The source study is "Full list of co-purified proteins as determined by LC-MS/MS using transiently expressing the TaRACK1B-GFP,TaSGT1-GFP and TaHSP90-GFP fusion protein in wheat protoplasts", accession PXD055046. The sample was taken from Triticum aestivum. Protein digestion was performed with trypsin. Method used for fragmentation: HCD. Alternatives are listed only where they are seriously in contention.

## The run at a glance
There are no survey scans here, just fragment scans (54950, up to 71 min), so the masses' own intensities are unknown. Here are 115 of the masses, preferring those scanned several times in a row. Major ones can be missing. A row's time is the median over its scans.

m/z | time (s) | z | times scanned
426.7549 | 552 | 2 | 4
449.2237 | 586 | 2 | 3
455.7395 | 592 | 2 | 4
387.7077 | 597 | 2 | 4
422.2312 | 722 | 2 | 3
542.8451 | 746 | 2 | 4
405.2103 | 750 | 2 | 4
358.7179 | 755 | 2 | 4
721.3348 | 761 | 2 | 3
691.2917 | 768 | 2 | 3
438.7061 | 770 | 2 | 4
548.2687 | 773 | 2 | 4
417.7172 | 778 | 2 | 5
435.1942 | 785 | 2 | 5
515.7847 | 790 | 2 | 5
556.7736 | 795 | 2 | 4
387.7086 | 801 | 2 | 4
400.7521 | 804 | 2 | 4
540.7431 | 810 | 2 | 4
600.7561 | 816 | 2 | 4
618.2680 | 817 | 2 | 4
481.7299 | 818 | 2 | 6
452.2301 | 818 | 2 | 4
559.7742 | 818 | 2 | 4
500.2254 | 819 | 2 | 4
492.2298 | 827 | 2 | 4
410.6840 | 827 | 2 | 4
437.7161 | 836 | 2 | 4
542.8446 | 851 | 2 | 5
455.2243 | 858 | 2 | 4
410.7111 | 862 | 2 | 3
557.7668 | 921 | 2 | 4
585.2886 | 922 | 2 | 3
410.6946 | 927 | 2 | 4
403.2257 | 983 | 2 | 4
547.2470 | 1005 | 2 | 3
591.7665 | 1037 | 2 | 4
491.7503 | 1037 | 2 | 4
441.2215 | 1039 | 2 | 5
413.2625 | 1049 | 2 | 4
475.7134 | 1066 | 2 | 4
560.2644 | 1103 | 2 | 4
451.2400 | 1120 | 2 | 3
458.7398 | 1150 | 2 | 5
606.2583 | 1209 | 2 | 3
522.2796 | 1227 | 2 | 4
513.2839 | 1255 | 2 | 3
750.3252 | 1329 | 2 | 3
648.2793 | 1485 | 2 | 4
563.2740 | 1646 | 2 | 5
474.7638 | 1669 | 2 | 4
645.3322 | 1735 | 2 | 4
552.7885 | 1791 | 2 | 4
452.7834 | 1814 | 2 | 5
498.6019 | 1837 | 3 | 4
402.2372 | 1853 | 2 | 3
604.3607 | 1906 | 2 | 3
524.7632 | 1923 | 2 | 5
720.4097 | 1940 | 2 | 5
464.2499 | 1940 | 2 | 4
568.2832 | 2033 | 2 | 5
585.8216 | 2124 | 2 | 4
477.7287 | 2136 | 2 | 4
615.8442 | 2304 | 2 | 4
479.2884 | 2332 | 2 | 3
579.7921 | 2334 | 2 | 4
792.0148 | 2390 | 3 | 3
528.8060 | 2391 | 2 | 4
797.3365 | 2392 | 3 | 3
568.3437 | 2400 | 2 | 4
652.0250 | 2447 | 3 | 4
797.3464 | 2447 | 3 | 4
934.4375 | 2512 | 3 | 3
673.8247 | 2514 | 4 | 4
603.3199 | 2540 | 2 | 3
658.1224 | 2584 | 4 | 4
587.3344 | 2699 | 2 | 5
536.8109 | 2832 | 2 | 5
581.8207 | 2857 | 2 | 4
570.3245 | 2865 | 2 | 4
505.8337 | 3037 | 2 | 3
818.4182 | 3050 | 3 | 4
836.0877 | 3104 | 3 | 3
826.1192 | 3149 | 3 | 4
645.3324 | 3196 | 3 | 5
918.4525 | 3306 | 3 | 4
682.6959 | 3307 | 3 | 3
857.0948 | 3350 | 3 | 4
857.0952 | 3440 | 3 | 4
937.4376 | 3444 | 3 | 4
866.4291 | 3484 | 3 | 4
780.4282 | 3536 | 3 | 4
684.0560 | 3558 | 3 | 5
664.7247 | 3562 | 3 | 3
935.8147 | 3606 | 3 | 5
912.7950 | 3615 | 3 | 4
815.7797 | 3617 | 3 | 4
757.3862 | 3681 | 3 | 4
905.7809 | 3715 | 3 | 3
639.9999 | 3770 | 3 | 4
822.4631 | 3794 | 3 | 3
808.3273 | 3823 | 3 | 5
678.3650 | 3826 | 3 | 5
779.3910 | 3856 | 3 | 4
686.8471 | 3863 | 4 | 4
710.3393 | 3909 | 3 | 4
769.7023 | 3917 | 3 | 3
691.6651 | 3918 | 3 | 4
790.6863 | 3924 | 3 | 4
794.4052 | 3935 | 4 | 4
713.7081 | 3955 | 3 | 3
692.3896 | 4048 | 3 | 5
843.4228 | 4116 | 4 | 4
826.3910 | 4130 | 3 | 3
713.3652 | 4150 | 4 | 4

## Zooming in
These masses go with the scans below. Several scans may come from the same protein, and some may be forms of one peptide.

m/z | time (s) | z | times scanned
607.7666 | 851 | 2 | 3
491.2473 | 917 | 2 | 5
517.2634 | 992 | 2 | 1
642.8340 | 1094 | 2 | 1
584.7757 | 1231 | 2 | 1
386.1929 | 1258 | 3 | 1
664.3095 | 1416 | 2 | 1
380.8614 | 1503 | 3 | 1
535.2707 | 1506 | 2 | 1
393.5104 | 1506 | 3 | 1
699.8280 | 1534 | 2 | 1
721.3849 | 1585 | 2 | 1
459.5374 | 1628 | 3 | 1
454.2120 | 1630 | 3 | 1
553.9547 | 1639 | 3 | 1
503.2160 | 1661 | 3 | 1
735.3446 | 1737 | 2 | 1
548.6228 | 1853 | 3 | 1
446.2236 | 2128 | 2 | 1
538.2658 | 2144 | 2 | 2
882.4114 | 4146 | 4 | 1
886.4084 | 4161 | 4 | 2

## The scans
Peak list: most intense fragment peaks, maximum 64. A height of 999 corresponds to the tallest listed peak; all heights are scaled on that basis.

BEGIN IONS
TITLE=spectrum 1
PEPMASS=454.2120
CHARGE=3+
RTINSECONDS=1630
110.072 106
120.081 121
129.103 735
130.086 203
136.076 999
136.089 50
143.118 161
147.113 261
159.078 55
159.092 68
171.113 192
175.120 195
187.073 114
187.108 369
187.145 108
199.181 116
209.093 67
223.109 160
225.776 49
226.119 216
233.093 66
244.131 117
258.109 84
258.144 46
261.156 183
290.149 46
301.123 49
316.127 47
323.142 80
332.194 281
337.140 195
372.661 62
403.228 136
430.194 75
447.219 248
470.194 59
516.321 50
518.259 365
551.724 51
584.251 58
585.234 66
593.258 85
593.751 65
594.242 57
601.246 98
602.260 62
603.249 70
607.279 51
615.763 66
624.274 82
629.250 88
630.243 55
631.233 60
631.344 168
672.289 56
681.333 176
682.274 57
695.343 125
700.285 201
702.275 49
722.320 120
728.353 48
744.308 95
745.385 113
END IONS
Peaks accounted for: 147.113 (y1) | 261.156 (y2) | 332.194 (y3) | 447.219 (y4) | 518.259 (y5) | 624.274 (y12^2+) | 171.113 (b2) | 258.144 (b3) | 744.308 (b7) | 129.103 (y1-18) | 130.086 (y1-17) | 244.131 (y2-17) | 430.194 (y4-17) | 615.763 (y12-17^2+) | 143.118 (a2) | 258.109 (internal ADA) | 136.076 (Imm-Y)
Top hit: LGSYTEAVADANK with a sodium ion in place of a proton (+21.982 Da); the site is not settled
Match confidence: 90%
Could also be: none in contention
From: Protein SGT1 homolog (SGT1, A0A0D3MT28)

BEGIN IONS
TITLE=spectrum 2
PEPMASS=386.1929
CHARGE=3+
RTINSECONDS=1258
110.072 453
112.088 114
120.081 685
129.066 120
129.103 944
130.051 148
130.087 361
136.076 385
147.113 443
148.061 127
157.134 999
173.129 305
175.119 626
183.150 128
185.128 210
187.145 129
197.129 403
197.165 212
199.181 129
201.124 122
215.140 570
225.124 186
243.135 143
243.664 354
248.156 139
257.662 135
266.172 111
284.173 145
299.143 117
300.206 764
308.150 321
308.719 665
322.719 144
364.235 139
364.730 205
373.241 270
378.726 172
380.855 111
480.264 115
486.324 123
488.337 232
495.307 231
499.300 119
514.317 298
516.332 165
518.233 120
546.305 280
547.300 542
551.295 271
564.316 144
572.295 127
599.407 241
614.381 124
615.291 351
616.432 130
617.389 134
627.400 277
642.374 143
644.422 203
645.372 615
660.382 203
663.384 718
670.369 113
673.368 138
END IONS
Peaks accounted for: 147.113 (y1) | 284.173 (y2) | 518.233 (y4) | 615.291 (y5) | 308.150 (y5^2+) | 185.128 (b2) | 129.103 (y1-18) | 130.087 (y1-17) | 551.295 (y5-64) | 299.143 (y5-18^2+) | 157.134 (a2) | 110.072 (Imm-H)
Top hit: AIELDPSM[+15.9949]HK
Match confidence: 99%
Could also be: none in contention
From: Protein SGT1 homolog (SGT1, A0A0D3MT28)

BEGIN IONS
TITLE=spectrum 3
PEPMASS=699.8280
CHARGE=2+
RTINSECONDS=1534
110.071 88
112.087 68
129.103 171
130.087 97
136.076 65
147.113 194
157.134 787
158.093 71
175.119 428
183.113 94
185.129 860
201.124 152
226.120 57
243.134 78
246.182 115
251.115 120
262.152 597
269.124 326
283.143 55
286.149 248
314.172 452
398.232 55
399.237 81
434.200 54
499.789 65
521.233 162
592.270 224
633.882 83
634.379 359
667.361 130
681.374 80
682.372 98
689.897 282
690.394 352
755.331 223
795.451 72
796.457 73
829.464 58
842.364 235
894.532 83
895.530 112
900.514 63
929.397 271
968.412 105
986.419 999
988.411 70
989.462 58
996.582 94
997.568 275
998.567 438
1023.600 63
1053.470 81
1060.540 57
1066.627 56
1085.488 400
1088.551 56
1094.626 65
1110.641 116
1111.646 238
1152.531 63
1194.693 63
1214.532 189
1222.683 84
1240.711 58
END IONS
Peaks accounted for: 175.119 (y1) | 262.152 (y2) | 434.200 (y4) | 521.233 (y5) | 592.270 (y6) | 755.331 (y7) | 842.364 (y8) | 929.397 (y9) | 986.419 (y10) | 1085.488 (y11) | 1214.532 (y12) | 185.129 (b2) | 314.172 (b3) | 158.093 (y1-17) | 968.412 (y10-18) | 157.134 (a2) | 243.134 (internal LE) | 112.087 (Imm-R-17) | 136.076 (Imm-Y)
Top hit: ALEVGSSYASGDSR
Match confidence: 99%
Could also be: none in contention
From: Protein SGT1 homolog (SGT1, A0A0D3MT28)

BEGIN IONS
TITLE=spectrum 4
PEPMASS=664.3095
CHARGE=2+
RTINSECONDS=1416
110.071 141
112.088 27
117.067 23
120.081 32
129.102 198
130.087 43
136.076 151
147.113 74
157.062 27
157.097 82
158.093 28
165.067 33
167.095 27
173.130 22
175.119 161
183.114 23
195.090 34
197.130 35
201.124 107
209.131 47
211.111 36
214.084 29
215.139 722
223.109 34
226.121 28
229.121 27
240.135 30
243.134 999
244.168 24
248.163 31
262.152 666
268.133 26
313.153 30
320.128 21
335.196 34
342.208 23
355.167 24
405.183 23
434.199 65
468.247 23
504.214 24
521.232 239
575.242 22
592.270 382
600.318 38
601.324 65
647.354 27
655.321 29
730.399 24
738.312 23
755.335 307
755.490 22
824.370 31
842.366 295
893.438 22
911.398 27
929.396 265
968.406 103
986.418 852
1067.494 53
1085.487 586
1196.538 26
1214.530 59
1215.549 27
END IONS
Relative to scan 3, the neutral mass is about 71.04 Da lighter. Shared peaks include that scan's y5, y6, y7, y8, y9, y10, y11 and y12. Shifted by that mass: scan 3's b3 to 243.134 (b2 here).
Peaks accounted for: 175.119 (y1) | 262.152 (y2) | 434.199 (y4) | 521.232 (y5) | 592.270 (y6) | 755.335 (y7) | 842.366 (y8) | 929.396 (y9) | 986.418 (y10) | 1085.487 (y11) | 1214.530 (y12) | 243.134 (b2) | 158.093 (y1-17) | 575.242 (y6-17) | 738.312 (y7-17) | 968.406 (y10-18) | 468.247 (b5-18) | 215.139 (a2) | 129.102 (internal VG-28) | 157.097 (internal VG) | 201.124 (internal EV-28) | 229.121 (internal EV) | 112.088 (Imm-R-17) | 136.076 (Imm-Y)
Top hit: LEVGSSYASGDSR
Match confidence: 99%
Could also be: none in contention
From: Protein SGT1 homolog (SGT1, A0A0D3MT28)

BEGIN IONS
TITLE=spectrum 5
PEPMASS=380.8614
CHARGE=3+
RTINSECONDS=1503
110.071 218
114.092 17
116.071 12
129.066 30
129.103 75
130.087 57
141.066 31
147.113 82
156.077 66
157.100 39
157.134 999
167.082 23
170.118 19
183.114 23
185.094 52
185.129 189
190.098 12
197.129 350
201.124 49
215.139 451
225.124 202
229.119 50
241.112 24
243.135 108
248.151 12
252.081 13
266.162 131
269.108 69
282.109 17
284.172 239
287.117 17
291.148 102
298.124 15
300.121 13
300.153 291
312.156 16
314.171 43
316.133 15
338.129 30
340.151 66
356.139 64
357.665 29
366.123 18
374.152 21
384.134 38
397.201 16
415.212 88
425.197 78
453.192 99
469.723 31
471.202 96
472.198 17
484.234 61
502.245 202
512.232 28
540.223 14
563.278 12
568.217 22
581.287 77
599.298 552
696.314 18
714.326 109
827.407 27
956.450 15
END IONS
Compared with scan 2, this peptide measures about 15.99 Da lighter. The peaks in common include scan 2's b2, y1 and y2. Moved by the same mass, divided by the ion's charge: scan 2's y4 to 502.245, y5 to 599.298, y5^2+ to 300.153.
Peaks accounted for: 147.113 (y1) | 284.172 (y2) | 415.212 (y3) | 502.245 (y4) | 599.298 (y5) | 300.153 (y5^2+) | 714.326 (y6) | 357.665 (y6^2+) | 827.407 (y7) | 956.450 (y8) | 185.129 (b2) | 314.171 (b3) | 129.103 (y1-18) | 130.087 (y1-17) | 266.162 (y2-18) | 397.201 (y3-18) | 484.234 (y4-18) | 581.287 (y5-18) | 291.148 (y5-18^2+) | 696.314 (y6-18) | 469.723 (y8-18^2+) | 157.134 (a2) | 167.082 (internal PS-18) | 185.094 (internal PS) | 201.124 (internal LD-28) | 215.139 (internal IE-28) | 225.124 (internal IE-18) | 229.119 (internal LD) | 241.112 (internal MH-28) | 243.135 (internal IE) | 269.108 (internal MH) | 282.109 (internal DPS-18) | 298.124 (internal PSM-18) | 300.121 (internal DPS) | 316.133 (internal PSM) | 338.129 (internal SMH-18) | 356.139 (internal SMH) | 453.192 (internal PSMH) | 110.071 (Imm-H)
Top hit: AIELDPSMHK
Match confidence: 99%
Could also be: none in contention
From: Protein SGT1 homolog (SGT1, A0A0D3MT28)

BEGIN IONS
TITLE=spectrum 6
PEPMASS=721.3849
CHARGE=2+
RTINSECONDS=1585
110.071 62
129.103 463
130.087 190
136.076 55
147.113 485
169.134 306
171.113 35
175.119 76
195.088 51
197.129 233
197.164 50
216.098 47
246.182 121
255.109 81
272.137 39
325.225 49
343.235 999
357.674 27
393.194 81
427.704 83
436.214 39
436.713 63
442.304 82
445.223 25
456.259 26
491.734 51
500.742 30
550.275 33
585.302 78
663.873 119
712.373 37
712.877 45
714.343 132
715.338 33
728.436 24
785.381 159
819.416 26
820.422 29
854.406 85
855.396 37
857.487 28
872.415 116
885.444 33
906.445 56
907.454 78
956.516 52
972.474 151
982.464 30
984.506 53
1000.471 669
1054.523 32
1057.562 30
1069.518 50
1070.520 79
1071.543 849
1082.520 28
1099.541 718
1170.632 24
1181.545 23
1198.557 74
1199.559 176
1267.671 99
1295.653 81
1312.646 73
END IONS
Peaks accounted for: 147.113 (y1) | 246.182 (y2) | 343.235 (y3) | 442.304 (y4) | 728.436 (y7) | 1057.562 (y10) | 1170.632 (y11) | 663.873 (y12^2+) | 272.137 (b2) | 456.259 (b4) | 585.302 (b5) | 714.343 (b6) | 357.674 (b6^2+) | 785.381 (b7) | 393.194 (b7^2+) | 872.415 (b8) | 436.713 (b8^2+) | 1000.471 (b9) | 500.742 (b9^2+) | 1099.541 (b10) | 550.275 (b10^2+) | 1295.653 (b12) | 129.103 (y1-18) | 130.087 (y1-17) | 325.225 (y3-18) | 255.109 (b2-17) | 854.406 (b8-18) | 855.396 (b8-17) | 427.704 (b8-18^2+) | 982.464 (b9-18) | 491.734 (b9-18^2+) | 1082.520 (b10-17) | 972.474 (a9) | 1071.543 (a10) | 1267.671 (a12) | 712.877 (prec-17^2+) | 169.134 (internal VP-28) | 197.129 (internal VP) | 216.098 (internal SQ)
Top hit: DRIAEEASQVPVK
Match confidence: 99%
Could also be: none in contention
From: Protein SGT1 homolog (SGT1, A0A0D3MT28)

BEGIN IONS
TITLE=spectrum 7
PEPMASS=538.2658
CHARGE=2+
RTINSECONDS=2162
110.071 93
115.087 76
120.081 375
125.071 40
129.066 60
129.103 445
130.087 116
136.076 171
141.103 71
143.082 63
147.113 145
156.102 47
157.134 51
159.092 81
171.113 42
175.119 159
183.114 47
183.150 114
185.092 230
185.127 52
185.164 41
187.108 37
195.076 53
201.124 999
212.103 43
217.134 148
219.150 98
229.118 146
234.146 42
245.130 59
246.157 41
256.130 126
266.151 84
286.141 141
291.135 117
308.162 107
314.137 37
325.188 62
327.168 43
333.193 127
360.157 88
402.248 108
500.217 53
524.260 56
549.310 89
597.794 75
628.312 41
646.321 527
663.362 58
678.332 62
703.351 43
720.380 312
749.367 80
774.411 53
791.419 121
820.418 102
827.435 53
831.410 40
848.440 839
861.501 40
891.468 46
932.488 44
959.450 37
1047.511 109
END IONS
Peaks accounted for: 147.113 (y1) | 234.146 (y2) | 678.332 (y6) | 749.367 (y7) | 185.092 (b2) | 256.130 (b3) | 327.168 (b4) | 129.103 (y1-18) | 130.087 (y1-17)
Top hit: [+42.0106]-AAAAASDLESK
Match confidence: 90%
Could also be: none in contention
From: Protein SGT1 homolog (SGT1, A0A0D3MT28)

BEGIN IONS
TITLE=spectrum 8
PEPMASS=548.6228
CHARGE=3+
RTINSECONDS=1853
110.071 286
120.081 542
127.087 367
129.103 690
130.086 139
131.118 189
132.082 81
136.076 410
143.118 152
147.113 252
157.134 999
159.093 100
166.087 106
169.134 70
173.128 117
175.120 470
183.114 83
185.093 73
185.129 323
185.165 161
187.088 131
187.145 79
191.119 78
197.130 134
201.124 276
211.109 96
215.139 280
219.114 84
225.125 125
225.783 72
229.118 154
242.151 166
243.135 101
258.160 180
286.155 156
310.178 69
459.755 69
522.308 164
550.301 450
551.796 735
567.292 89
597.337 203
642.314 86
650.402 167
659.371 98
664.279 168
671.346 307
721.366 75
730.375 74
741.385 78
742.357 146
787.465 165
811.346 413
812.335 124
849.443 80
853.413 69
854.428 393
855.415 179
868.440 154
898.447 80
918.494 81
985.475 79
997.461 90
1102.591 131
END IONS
Compared with scan 5, the neutral mass is about 503.28 Da heavier. Recurring here: scan 5's b2. Shifted by that mass, divided by the ion's charge: scan 5's y1 to 650.402 (y5 here), y2 to 787.465 (y6 here), y3 to 918.494 (y7 here), y5 to 1102.591 (y9 here), y5^2+ to 551.796 (y9^2+ here).
Peaks accounted for: 175.120 (y1) | 522.308 (y4) | 650.402 (y5) | 787.465 (y6) | 918.494 (y7) | 459.755 (y7^2+) | 1102.591 (y9) | 551.796 (y9^2+) | 730.375 (y12^2+) | 185.129 (b2) | 721.366 (y12-18^2+) | 157.134 (a2) | 110.071 (Imm-H) | 136.076 (Imm-Y)
Top hit: AIELDPSMHKAYLR
Match confidence: 99%
Could also be: none in contention
From: Protein SGT1 homolog (SGT1, A0A0D3MT28)

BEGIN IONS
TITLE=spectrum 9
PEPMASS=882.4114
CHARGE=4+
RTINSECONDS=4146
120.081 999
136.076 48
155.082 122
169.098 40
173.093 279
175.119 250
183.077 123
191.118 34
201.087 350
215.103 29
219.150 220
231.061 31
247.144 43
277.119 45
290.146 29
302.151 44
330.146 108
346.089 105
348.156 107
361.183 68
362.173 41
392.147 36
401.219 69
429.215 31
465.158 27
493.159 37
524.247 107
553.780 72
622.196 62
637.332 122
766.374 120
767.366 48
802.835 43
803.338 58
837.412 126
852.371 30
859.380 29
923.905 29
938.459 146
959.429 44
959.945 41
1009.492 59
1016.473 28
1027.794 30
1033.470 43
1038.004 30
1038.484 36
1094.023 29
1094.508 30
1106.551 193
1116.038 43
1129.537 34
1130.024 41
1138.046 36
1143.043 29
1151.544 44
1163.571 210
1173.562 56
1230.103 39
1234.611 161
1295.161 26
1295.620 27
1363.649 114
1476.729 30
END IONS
Peaks accounted for: 175.119 (y1) | 290.146 (y2) | 361.183 (y3) | 524.247 (y4) | 637.332 (y5) | 766.374 (y6) | 837.412 (y7) | 938.459 (y8) | 1009.492 (y9) | 1106.551 (y10) | 553.780 (y10^2+) | 1163.571 (y11) | 1234.611 (y12) | 1363.649 (y13) | 1476.729 (y14) | 1138.046 (y21^2+) | 1173.562 (y22^2+) | 1230.103 (y23^2+) | 201.087 (b2) | 348.156 (b3) | 1094.023 (y20-17^2+) | 1129.537 (y21-17^2+) | 183.077 (b2-18) | 330.146 (b3-18) | 429.215 (b4-18) | 173.093 (a2) | 155.082 (internal GP) | 169.098 (internal PA) | 215.103 (internal VD) | 219.150 (internal FV-28) | 231.061 (internal DD) | 247.144 (internal FV) | 277.119 (internal FE) | 346.089 (internal DDD) | 362.173 (internal FVD) | 392.147 (internal DFE) | 493.159 (internal DDDF) | 120.081 (Imm-F) | 136.076 (Imm-Y)
Top hit: EAFVDDDFELAAELYTQAIEAGPATAELYADR + a sodium ion in place of a proton (+21.982 Da) (site open)
Match confidence: 90%
Could also be: none in contention
From: Protein SGT1 homolog (SGT1, A0A0D3MT28)

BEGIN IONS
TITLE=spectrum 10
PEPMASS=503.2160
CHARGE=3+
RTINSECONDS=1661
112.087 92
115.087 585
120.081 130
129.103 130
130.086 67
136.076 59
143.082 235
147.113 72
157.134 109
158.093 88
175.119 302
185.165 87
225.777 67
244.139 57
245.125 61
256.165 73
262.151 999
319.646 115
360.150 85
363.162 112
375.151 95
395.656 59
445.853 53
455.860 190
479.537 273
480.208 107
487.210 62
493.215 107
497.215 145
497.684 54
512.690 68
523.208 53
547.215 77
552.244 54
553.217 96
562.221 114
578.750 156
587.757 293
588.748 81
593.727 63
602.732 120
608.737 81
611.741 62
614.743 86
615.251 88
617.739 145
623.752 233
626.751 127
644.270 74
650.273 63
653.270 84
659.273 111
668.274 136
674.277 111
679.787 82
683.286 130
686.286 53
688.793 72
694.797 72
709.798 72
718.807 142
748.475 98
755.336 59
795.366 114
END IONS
Peaks accounted for: -
Top hit: no confident match

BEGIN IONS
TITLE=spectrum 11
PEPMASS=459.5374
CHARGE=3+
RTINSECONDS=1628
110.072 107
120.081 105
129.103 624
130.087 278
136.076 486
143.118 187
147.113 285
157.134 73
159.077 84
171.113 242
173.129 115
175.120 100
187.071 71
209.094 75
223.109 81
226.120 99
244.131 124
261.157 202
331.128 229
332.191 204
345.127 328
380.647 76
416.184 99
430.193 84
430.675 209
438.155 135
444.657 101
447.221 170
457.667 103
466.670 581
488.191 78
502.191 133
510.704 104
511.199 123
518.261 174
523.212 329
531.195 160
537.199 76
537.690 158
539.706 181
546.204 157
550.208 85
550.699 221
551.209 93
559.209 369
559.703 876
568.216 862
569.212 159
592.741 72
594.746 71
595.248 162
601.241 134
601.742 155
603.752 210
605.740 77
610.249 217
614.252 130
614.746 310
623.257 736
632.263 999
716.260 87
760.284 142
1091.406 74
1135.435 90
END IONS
Against scan 1, this peptide measures about 15.98 Da heavier. Shared peaks include that scan's b2, y1, y2, y3, y4 and y5. Moved by the same mass, divided by the ion's charge: scan 1's b7 to 760.284, y12^2+ to 632.263.
Peaks accounted for: 147.113 (y1) | 261.157 (y2) | 332.191 (y3) | 447.221 (y4) | 518.261 (y5) | 603.752 (y11^2+) | 632.263 (y12^2+) | 171.113 (b2) | 760.284 (b7) | 129.103 (y1-18) | 130.087 (y1-17) | 244.131 (y2-17) | 430.193 (y4-17) | 594.746 (y11-18^2+) | 623.257 (y12-18^2+) | 143.118 (a2) | 136.076 (Imm-Y)
Top hit: LGSYTEAVADANK with a calcium ion in place of two protons (+37.947 Da); the site is not settled
Match confidence: 90%
Could also be: none in contention
From: Protein SGT1 homolog (SGT1, A0A0D3MT28)

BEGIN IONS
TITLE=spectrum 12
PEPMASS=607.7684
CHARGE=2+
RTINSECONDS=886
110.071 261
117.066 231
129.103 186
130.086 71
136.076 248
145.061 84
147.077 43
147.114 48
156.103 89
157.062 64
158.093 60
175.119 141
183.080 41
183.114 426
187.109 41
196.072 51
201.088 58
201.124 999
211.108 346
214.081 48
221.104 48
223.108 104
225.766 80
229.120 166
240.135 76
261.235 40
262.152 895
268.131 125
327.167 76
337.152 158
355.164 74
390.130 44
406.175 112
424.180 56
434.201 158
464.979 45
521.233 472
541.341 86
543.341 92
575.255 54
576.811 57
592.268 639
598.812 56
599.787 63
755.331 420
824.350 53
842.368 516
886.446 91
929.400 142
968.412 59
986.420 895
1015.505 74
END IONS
Relative to scan 4, this peptide measures about 113.08 Da lighter. Shared peaks include scan 4's y2, y4, y5, y6, y7, y8, y9 and y10.
Peaks accounted for: 175.119 (y1) | 262.152 (y2) | 434.201 (y4) | 521.233 (y5) | 592.268 (y6) | 755.331 (y7) | 842.368 (y8) | 929.400 (y9) | 986.420 (y10) | 229.120 (b2) | 158.093 (y1-17) | 824.350 (y8-18) | 968.412 (y10-18) | 211.108 (b2-18) | 268.131 (b3-18) | 355.164 (b4-18) | 201.124 (a2) | 117.066 (internal GS-28) | 145.061 (internal GS) | 136.076 (Imm-Y)
Top hit: EVGSSYASGDSR
Match confidence: 99%
Could also be: none in contention
From: Protein SGT1 homolog (SGT1, A0A0D3MT28)

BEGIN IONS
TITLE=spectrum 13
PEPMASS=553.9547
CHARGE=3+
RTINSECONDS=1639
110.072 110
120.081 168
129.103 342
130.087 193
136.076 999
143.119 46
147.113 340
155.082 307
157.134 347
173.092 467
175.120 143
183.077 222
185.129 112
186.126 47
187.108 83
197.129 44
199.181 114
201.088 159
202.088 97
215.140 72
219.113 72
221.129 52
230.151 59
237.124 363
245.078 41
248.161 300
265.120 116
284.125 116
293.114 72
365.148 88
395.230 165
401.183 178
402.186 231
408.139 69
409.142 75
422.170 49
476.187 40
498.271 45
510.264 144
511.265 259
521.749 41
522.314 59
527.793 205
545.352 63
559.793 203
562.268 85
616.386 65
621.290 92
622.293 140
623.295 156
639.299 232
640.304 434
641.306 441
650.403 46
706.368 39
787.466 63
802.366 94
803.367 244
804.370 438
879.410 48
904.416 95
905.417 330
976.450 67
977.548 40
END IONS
Compared with scan 8, the neutral mass is about 16.00 Da heavier. Recurring here: scan 8's b2, y1, y5 and y6. Moved by the same mass, divided by the ion's charge: scan 8's y9^2+ to 559.793.
Peaks accounted for: 175.120 (y1) | 650.403 (y5) | 787.466 (y6) | 511.265 (y8^2+) | 559.793 (y9^2+) | 185.129 (b2) | 527.793 (y9-64^2+) | 157.134 (a2) | 110.072 (Imm-H) | 136.076 (Imm-Y)
Top hit: AIELDPSM[+15.9949]HKAYLR
Match confidence: 90%
Could also be: none in contention
From: Protein SGT1 homolog (SGT1, A0A0D3MT28)

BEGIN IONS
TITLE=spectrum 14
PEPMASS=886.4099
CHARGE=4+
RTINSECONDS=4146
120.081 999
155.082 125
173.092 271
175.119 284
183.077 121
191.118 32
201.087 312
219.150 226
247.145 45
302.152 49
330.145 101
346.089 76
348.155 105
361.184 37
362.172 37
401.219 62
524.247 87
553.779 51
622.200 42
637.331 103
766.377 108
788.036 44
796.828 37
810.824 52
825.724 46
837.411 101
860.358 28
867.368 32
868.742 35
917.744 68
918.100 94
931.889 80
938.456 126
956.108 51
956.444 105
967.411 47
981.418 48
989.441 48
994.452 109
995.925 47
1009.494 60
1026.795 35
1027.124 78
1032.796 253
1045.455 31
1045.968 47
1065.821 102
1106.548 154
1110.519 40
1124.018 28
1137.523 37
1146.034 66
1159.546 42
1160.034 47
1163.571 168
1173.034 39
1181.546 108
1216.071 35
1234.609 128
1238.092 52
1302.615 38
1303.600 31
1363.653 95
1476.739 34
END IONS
Relative to scan 9, this peptide measures about 15.99 Da heavier. Recurring here: scan 9's y8, y9, y10, y10^2+, y11, y12, y13 and y14. Shifted by that mass, divided by the ion's charge: scan 9's y21^2+ to 1146.034, y22^2+ to 1181.546, y23^2+ to 1238.092.
Peaks accounted for: 175.119 (y1) | 361.184 (y3) | 524.247 (y4) | 637.331 (y5) | 766.377 (y6) | 837.411 (y7) | 938.456 (y8) | 1009.494 (y9) | 1106.548 (y10) | 553.779 (y10^2+) | 1163.571 (y11) | 1234.609 (y12) | 1363.653 (y13) | 1476.739 (y14) | 1110.519 (y20^2+) | 1146.034 (y21^2+) | 1181.546 (y22^2+) | 1238.092 (y23^2+) | 1302.615 (y24^2+) | 201.087 (b2) | 348.155 (b3) | 1137.523 (y21-17^2+) | 1173.034 (y22-17^2+) | 183.077 (b2-18) | 330.145 (b3-18) | 173.092 (a2) | 155.082 (internal GP) | 219.150 (internal FV-28) | 247.145 (internal FV) | 346.089 (internal DDD) | 362.172 (internal FVD) | 120.081 (Imm-F)
Top hit: EAFVDDDFELAAELYTQAIEAGPATAELYADR, carrying a potassium ion in place of a proton (+37.956 Da) at an undetermined site
Match confidence: 90%
Could also be: none in contention
From: Protein SGT1 homolog (SGT1, A0A0D3MT28)

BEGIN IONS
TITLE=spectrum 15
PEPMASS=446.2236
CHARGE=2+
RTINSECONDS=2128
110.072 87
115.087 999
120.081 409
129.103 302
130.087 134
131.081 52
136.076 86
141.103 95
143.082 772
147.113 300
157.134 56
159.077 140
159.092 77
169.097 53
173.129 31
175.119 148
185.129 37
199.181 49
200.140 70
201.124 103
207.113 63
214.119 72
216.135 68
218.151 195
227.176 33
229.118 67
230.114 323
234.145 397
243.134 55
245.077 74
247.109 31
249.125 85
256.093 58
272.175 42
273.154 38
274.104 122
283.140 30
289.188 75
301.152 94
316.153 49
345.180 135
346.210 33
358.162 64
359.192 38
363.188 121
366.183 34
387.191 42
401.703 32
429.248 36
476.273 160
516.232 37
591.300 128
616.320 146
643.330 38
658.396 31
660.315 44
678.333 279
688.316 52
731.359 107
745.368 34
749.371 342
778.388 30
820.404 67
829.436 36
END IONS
Against scan 7, the neutral mass is about 184.08 Da lighter. Recurring here: scan 7's y1, y2, y6 and y7. Shifted by that mass: that scan's b4 to 143.082 (b2 here).
Peaks accounted for: 147.113 (y1) | 234.145 (y2) | 363.188 (y3) | 476.273 (y4) | 591.300 (y5) | 678.333 (y6) | 749.371 (y7) | 820.404 (y8) | 143.082 (b2) | 214.119 (b3) | 301.152 (b4) | 129.103 (y1-18) | 130.087 (y1-17) | 216.135 (y2-18) | 345.180 (y3-18) | 731.359 (y7-18) | 366.183 (y7-18^2+) | 401.703 (y8-18^2+) | 283.140 (b4-18) | 115.087 (a2) | 273.154 (a4) | 131.081 (internal AS-28) | 159.077 (internal AS) | 201.124 (internal DL-28) | 229.118 (internal DL) | 230.114 (internal AAS) | 243.134 (internal LE) | 256.093 (internal ASD-18) | 274.104 (internal ASD) | 316.153 (internal SDL) | 358.162 (internal DLE) | 387.191 (internal ASDL)
Top hit: AAASDLESK
Match confidence: 99%
Could also be: none in contention
From: Protein SGT1 homolog (SGT1, A0A0D3MT28)

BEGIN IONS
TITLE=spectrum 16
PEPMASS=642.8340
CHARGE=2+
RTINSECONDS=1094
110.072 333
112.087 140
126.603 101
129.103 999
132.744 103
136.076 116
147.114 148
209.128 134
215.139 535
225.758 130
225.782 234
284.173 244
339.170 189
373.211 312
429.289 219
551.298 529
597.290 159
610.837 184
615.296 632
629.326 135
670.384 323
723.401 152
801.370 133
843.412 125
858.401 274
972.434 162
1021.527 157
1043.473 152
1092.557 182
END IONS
Relative to scan 2, this peptide measures about 128.10 Da heavier. Recurring here: that scan's y1, y2 and y5.
Peaks accounted for: 147.114 (y1) | 284.173 (y2) | 615.296 (y5) | 843.412 (y7) | 670.384 (b6) | 129.103 (y1-18) | 551.298 (y5-64) | 597.290 (y5-18) | 610.837 (prec-64^2+) | 110.072 (Imm-H)
Top hit: KAIELDPSM[+15.9949]HK
Match confidence: 90%
Could also be: KAIELDP[+15.9949]SMHK (10%)
The fragments leave the site open.
From: Protein SGT1 homolog (SGT1, A0A0D3MT28)

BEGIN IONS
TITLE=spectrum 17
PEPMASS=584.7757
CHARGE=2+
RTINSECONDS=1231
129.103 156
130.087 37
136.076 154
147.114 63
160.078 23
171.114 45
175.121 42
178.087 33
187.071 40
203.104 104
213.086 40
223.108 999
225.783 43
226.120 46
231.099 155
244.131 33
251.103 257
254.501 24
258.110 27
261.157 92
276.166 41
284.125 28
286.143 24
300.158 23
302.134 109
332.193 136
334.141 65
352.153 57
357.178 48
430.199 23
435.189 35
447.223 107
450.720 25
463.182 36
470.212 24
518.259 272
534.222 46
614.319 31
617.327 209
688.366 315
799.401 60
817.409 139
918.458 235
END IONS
Relative to scan 1, this peptide measures about 192.08 Da lighter. Recurring here: that scan's y1, y2, y3, y4 and y5.
Peaks accounted for: 147.114 (y1) | 261.157 (y2) | 332.193 (y3) | 447.223 (y4) | 518.259 (y5) | 617.327 (y6) | 688.366 (y7) | 817.409 (y8) | 918.458 (y9) | 251.103 (b2) | 352.153 (b3) | 129.103 (y1-18) | 130.087 (y1-17) | 244.131 (y2-17) | 430.199 (y4-17) | 799.401 (y8-18) | 334.141 (b3-18) | 463.182 (b4-18) | 534.222 (b5-18) | 223.108 (a2) | 171.114 (internal AV) | 187.071 (internal AD) | 203.104 (internal TE-28) | 213.086 (internal TE-18) | 231.099 (internal TE) | 258.110 (internal ADA) | 284.125 (internal TEA-18) | 286.143 (internal VAD) | 300.158 (internal EAV) | 302.134 (internal TEA) | 357.178 (internal AVAD) | 136.076 (Imm-Y)
Top hit: SYTEAVADANK
Match confidence: 99%
Could also be: none in contention
From: Protein SGT1 homolog (SGT1, A0A0D3MT28)

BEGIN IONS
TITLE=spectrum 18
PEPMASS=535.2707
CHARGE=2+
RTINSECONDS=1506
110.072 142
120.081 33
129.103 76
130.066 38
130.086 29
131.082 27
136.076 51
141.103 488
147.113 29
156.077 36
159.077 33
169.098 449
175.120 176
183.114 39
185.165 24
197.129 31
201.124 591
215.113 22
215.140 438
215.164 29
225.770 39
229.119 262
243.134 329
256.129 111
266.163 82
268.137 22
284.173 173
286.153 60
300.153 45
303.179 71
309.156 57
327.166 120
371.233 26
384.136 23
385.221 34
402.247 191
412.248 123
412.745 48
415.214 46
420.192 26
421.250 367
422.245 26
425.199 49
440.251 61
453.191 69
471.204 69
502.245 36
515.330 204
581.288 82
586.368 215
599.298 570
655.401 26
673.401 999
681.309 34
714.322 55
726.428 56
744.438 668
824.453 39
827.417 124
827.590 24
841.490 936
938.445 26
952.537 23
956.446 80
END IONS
Relative to scan 5, the neutral mass is about 71.04 Da lighter. The peaks in common include that scan's y2, y3, y4, y5, y5^2+, y6, y7 and y8. Moved by the same mass: scan 5's b3 to 243.134 (b2 here).
Peaks accounted for: 147.113 (y1) | 284.173 (y2) | 415.214 (y3) | 502.245 (y4) | 599.298 (y5) | 300.153 (y5^2+) | 714.322 (y6) | 827.417 (y7) | 956.446 (y8) | 243.134 (b2) | 129.103 (y1-18) | 130.086 (y1-17) | 266.163 (y2-18) | 581.288 (y5-18) | 938.445 (y8-18) | 215.140 (a2) | 453.191 (internal PSMH) | 110.072 (Imm-H)
Top hit: IELDPSMHK
Match confidence: 99%
Could also be: none in contention
From: Protein SGT1 homolog (SGT1, A0A0D3MT28)

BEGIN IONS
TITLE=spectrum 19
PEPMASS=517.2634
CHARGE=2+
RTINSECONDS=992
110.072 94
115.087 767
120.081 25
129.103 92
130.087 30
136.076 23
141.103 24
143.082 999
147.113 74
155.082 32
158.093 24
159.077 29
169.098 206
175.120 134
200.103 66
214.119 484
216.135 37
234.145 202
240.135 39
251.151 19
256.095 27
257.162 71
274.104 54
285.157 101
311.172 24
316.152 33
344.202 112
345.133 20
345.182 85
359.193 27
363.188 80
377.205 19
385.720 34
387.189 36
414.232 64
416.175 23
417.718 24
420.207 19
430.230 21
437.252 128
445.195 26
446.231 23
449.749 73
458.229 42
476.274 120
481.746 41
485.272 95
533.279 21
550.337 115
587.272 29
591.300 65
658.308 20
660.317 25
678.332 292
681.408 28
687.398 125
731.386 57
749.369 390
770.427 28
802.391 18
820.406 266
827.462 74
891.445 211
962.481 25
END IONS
Compared with scan 7, the neutral mass is about 42.00 Da lighter. Recurring here: that scan's y1, y2, y6 and y7. Shifted by that mass: that scan's b2 to 143.082, b3 to 214.119, b4 to 285.157.
Peaks accounted for: 147.113 (y1) | 234.145 (y2) | 363.188 (y3) | 476.274 (y4) | 591.300 (y5) | 678.332 (y6) | 749.369 (y7) | 820.406 (y8) | 891.445 (y9) | 446.231 (y9^2+) | 962.481 (y10) | 481.746 (y10^2+) | 143.082 (b2) | 214.119 (b3) | 285.157 (b4) | 129.103 (y1-18) | 130.087 (y1-17) | 216.135 (y2-18) | 660.317 (y6-18) | 802.391 (y8-18) | 115.087 (a2) | 257.162 (a4) | 159.077 (internal AS) | 256.095 (internal ASD-18) | 274.104 (internal ASD) | 316.152 (internal SDL) | 387.189 (internal ASDL) | 445.195 (internal SDLE)
Top hit: AAAAASDLESK
Match confidence: 99%
Could also be: none in contention
From: Protein SGT1 homolog (SGT1, A0A0D3MT28)

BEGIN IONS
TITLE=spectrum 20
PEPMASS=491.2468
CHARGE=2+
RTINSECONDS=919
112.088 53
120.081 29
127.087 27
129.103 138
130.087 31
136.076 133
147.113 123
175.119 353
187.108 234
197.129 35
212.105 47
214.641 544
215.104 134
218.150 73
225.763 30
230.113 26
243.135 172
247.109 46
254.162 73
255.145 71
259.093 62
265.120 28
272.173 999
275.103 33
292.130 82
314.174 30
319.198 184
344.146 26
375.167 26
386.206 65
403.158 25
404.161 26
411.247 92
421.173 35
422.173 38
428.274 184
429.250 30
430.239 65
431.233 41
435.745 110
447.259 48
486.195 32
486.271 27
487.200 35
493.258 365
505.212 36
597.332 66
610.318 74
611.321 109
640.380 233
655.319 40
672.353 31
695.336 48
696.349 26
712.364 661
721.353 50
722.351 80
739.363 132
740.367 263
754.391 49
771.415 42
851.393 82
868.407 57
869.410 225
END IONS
Peaks accounted for: 147.113 (y1) | 218.150 (y2) | 319.198 (y3) | 447.259 (y4) | 610.318 (y5) | 739.363 (y6) | 868.407 (y7) | 243.135 (b2) | 129.103 (y1-18) | 130.087 (y1-17) | 429.250 (y4-18) | 721.353 (y6-18) | 136.076 (Imm-Y)
Top hit: LEEYQTAK
Match confidence: 99%
Could also be: none in contention
From: Protein SGT1 homolog (SGT1, A0A0D3MT28)

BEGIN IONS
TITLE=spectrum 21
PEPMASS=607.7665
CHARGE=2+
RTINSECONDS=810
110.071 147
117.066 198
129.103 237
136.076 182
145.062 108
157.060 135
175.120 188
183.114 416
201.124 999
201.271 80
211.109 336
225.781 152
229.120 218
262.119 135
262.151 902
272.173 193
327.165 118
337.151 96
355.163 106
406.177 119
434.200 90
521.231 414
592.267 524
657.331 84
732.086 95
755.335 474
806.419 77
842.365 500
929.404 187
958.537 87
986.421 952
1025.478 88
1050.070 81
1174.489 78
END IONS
The same precursor as scan 12. Shared peaks include scan 12's y2, y4, y5, y6, y7, y8, y9 and y10.
Peaks accounted for: 175.120 (y1) | 262.151 (y2) | 434.200 (y4) | 521.231 (y5) | 592.267 (y6) | 755.335 (y7) | 842.365 (y8) | 929.404 (y9) | 986.421 (y10) | 229.120 (b2) | 211.109 (b2-18) | 355.163 (b4-18) | 201.124 (a2) | 117.066 (internal GS-28) | 145.062 (internal GS) | 136.076 (Imm-Y)
Top hit: EVGSSYASGDSR
Match confidence: 99%
Could also be: none in contention
From: Protein SGT1 homolog (SGT1, A0A0D3MT28)

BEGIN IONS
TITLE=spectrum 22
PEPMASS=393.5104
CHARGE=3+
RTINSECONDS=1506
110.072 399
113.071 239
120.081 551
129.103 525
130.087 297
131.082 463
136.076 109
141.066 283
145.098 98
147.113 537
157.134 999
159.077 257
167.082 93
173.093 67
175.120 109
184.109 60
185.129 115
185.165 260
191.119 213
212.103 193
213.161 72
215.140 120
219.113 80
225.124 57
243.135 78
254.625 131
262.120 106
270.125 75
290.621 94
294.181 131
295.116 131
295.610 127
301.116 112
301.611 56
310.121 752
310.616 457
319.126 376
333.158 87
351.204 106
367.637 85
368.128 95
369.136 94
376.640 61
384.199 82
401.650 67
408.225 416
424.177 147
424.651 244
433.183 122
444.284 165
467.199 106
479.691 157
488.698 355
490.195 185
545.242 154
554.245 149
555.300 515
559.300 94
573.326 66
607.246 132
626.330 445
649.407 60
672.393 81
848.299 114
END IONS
Relative to scan 5, the neutral mass is about 37.95 Da heavier. The peaks in common include scan 5's b2 and y1. Moved by the same mass, divided by the ion's charge: scan 5's y6^2+ to 376.640.
Peaks accounted for: 147.113 (y1) | 376.640 (y6^2+) | 433.183 (y7^2+) | 554.245 (y9^2+) | 185.129 (b2) | 129.103 (y1-18) | 130.087 (y1-17) | 367.637 (y6-18^2+) | 368.128 (y6-17^2+) | 424.177 (y7-18^2+) | 488.698 (y8-18^2+) | 545.242 (y9-18^2+) | 157.134 (a2) | 110.072 (Imm-H)
Top hit: AIELDPSMHK and a calcium ion in place of two protons (+37.947 Da), position not fixed by the fragments
Match confidence: 90%
Could also be: none in contention
From: Protein SGT1 homolog (SGT1, A0A0D3MT28)

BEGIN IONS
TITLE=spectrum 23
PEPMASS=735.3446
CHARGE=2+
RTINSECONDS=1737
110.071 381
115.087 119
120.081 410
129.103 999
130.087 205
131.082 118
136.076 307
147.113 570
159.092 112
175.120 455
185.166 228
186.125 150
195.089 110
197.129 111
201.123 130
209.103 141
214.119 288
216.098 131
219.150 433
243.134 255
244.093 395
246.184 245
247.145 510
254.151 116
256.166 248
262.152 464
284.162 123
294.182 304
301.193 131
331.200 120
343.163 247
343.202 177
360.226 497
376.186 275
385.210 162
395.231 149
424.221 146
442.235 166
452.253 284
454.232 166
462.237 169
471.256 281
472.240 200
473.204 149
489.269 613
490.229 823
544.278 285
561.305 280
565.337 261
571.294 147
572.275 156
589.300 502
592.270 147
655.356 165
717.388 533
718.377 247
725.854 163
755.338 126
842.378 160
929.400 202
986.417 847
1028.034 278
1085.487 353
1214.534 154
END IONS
Relative to scan 3, the neutral mass is about 71.03 Da heavier. Shared peaks include scan 3's y1, y2, y6, y7, y9, y10, y11 and y12. Shifted by that mass: scan 3's b2 to 256.166 (b3 here), b3 to 385.210 (b4 here).
Peaks accounted for: 175.120 (y1) | 262.152 (y2) | 592.270 (y6) | 755.338 (y7) | 929.400 (y9) | 986.417 (y10) | 1085.487 (y11) | 1214.534 (y12) | 256.166 (b3) | 385.210 (b4) | 115.087 (a2) | 216.098 (internal ASG) | 136.076 (Imm-Y)
Top hit: AALEVGSSYASGDSR
Match confidence: 99%
Could also be: none in contention
From: Protein SGT1 homolog (SGT1, A0A0D3MT28)

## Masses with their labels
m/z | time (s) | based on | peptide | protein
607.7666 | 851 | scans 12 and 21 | EVGSSYASGDSR | SGT1
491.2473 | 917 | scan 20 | LEEYQTAK | SGT1
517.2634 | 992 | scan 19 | AAAAASDLESK | SGT1
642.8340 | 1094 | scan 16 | KAIELDPSM[+15.9949]HK (site uncertain) | SGT1
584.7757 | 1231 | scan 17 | SYTEAVADANK | SGT1
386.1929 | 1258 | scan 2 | AIELDPSM[+15.9949]HK | SGT1
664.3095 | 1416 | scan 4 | LEVGSSYASGDSR | SGT1
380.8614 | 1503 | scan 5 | AIELDPSMHK | SGT1
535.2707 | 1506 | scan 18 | IELDPSMHK | SGT1
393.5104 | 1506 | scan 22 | AIELDPSMHK with a calcium ion in place of two protons (+37.947 Da) (unlocalised) | SGT1
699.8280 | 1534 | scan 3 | ALEVGSSYASGDSR | SGT1
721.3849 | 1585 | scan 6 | DRIAEEASQVPVK | SGT1
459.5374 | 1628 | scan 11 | LGSYTEAVADANK plus a calcium ion in place of two protons (+37.947 Da), site not determined | SGT1
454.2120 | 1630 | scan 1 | LGSYTEAVADANK plus a sodium ion in place of a proton (+21.982 Da), site not determined | SGT1
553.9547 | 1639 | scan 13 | AIELDPSM[+15.9949]HKAYLR | SGT1
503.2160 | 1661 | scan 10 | not assigned | -
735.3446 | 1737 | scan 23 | AALEVGSSYASGDSR | SGT1
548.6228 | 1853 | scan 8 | AIELDPSMHKAYLR | SGT1
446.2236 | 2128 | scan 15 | AAASDLESK | SGT1
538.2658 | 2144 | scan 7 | [+42.0106]-AAAAASDLESK | SGT1
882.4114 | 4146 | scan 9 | EAFVDDDFELAAELYTQAIEAGPATAELYADR, carrying a sodium ion in place of a proton (+21.982 Da) at an undetermined site | SGT1
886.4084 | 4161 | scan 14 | EAFVDDDFELAAELYTQAIEAGPATAELYADR with a potassium ion in place of a proton (+37.956 Da); the site is not settled | SGT1

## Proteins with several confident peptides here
- Scans 1, 2, 3, 4, 5, 6, 7, 8, 9, 11, 12, 13, 14, 15, 16, 17, 18, 19, 20, 21, 22 and 23: 15 peptides of Protein SGT1 homolog (SGT1, A0A0D3MT28). These scans cover residues 3-13, 16-47, 54-80, 88-110 and 120-132 of its 378 residues.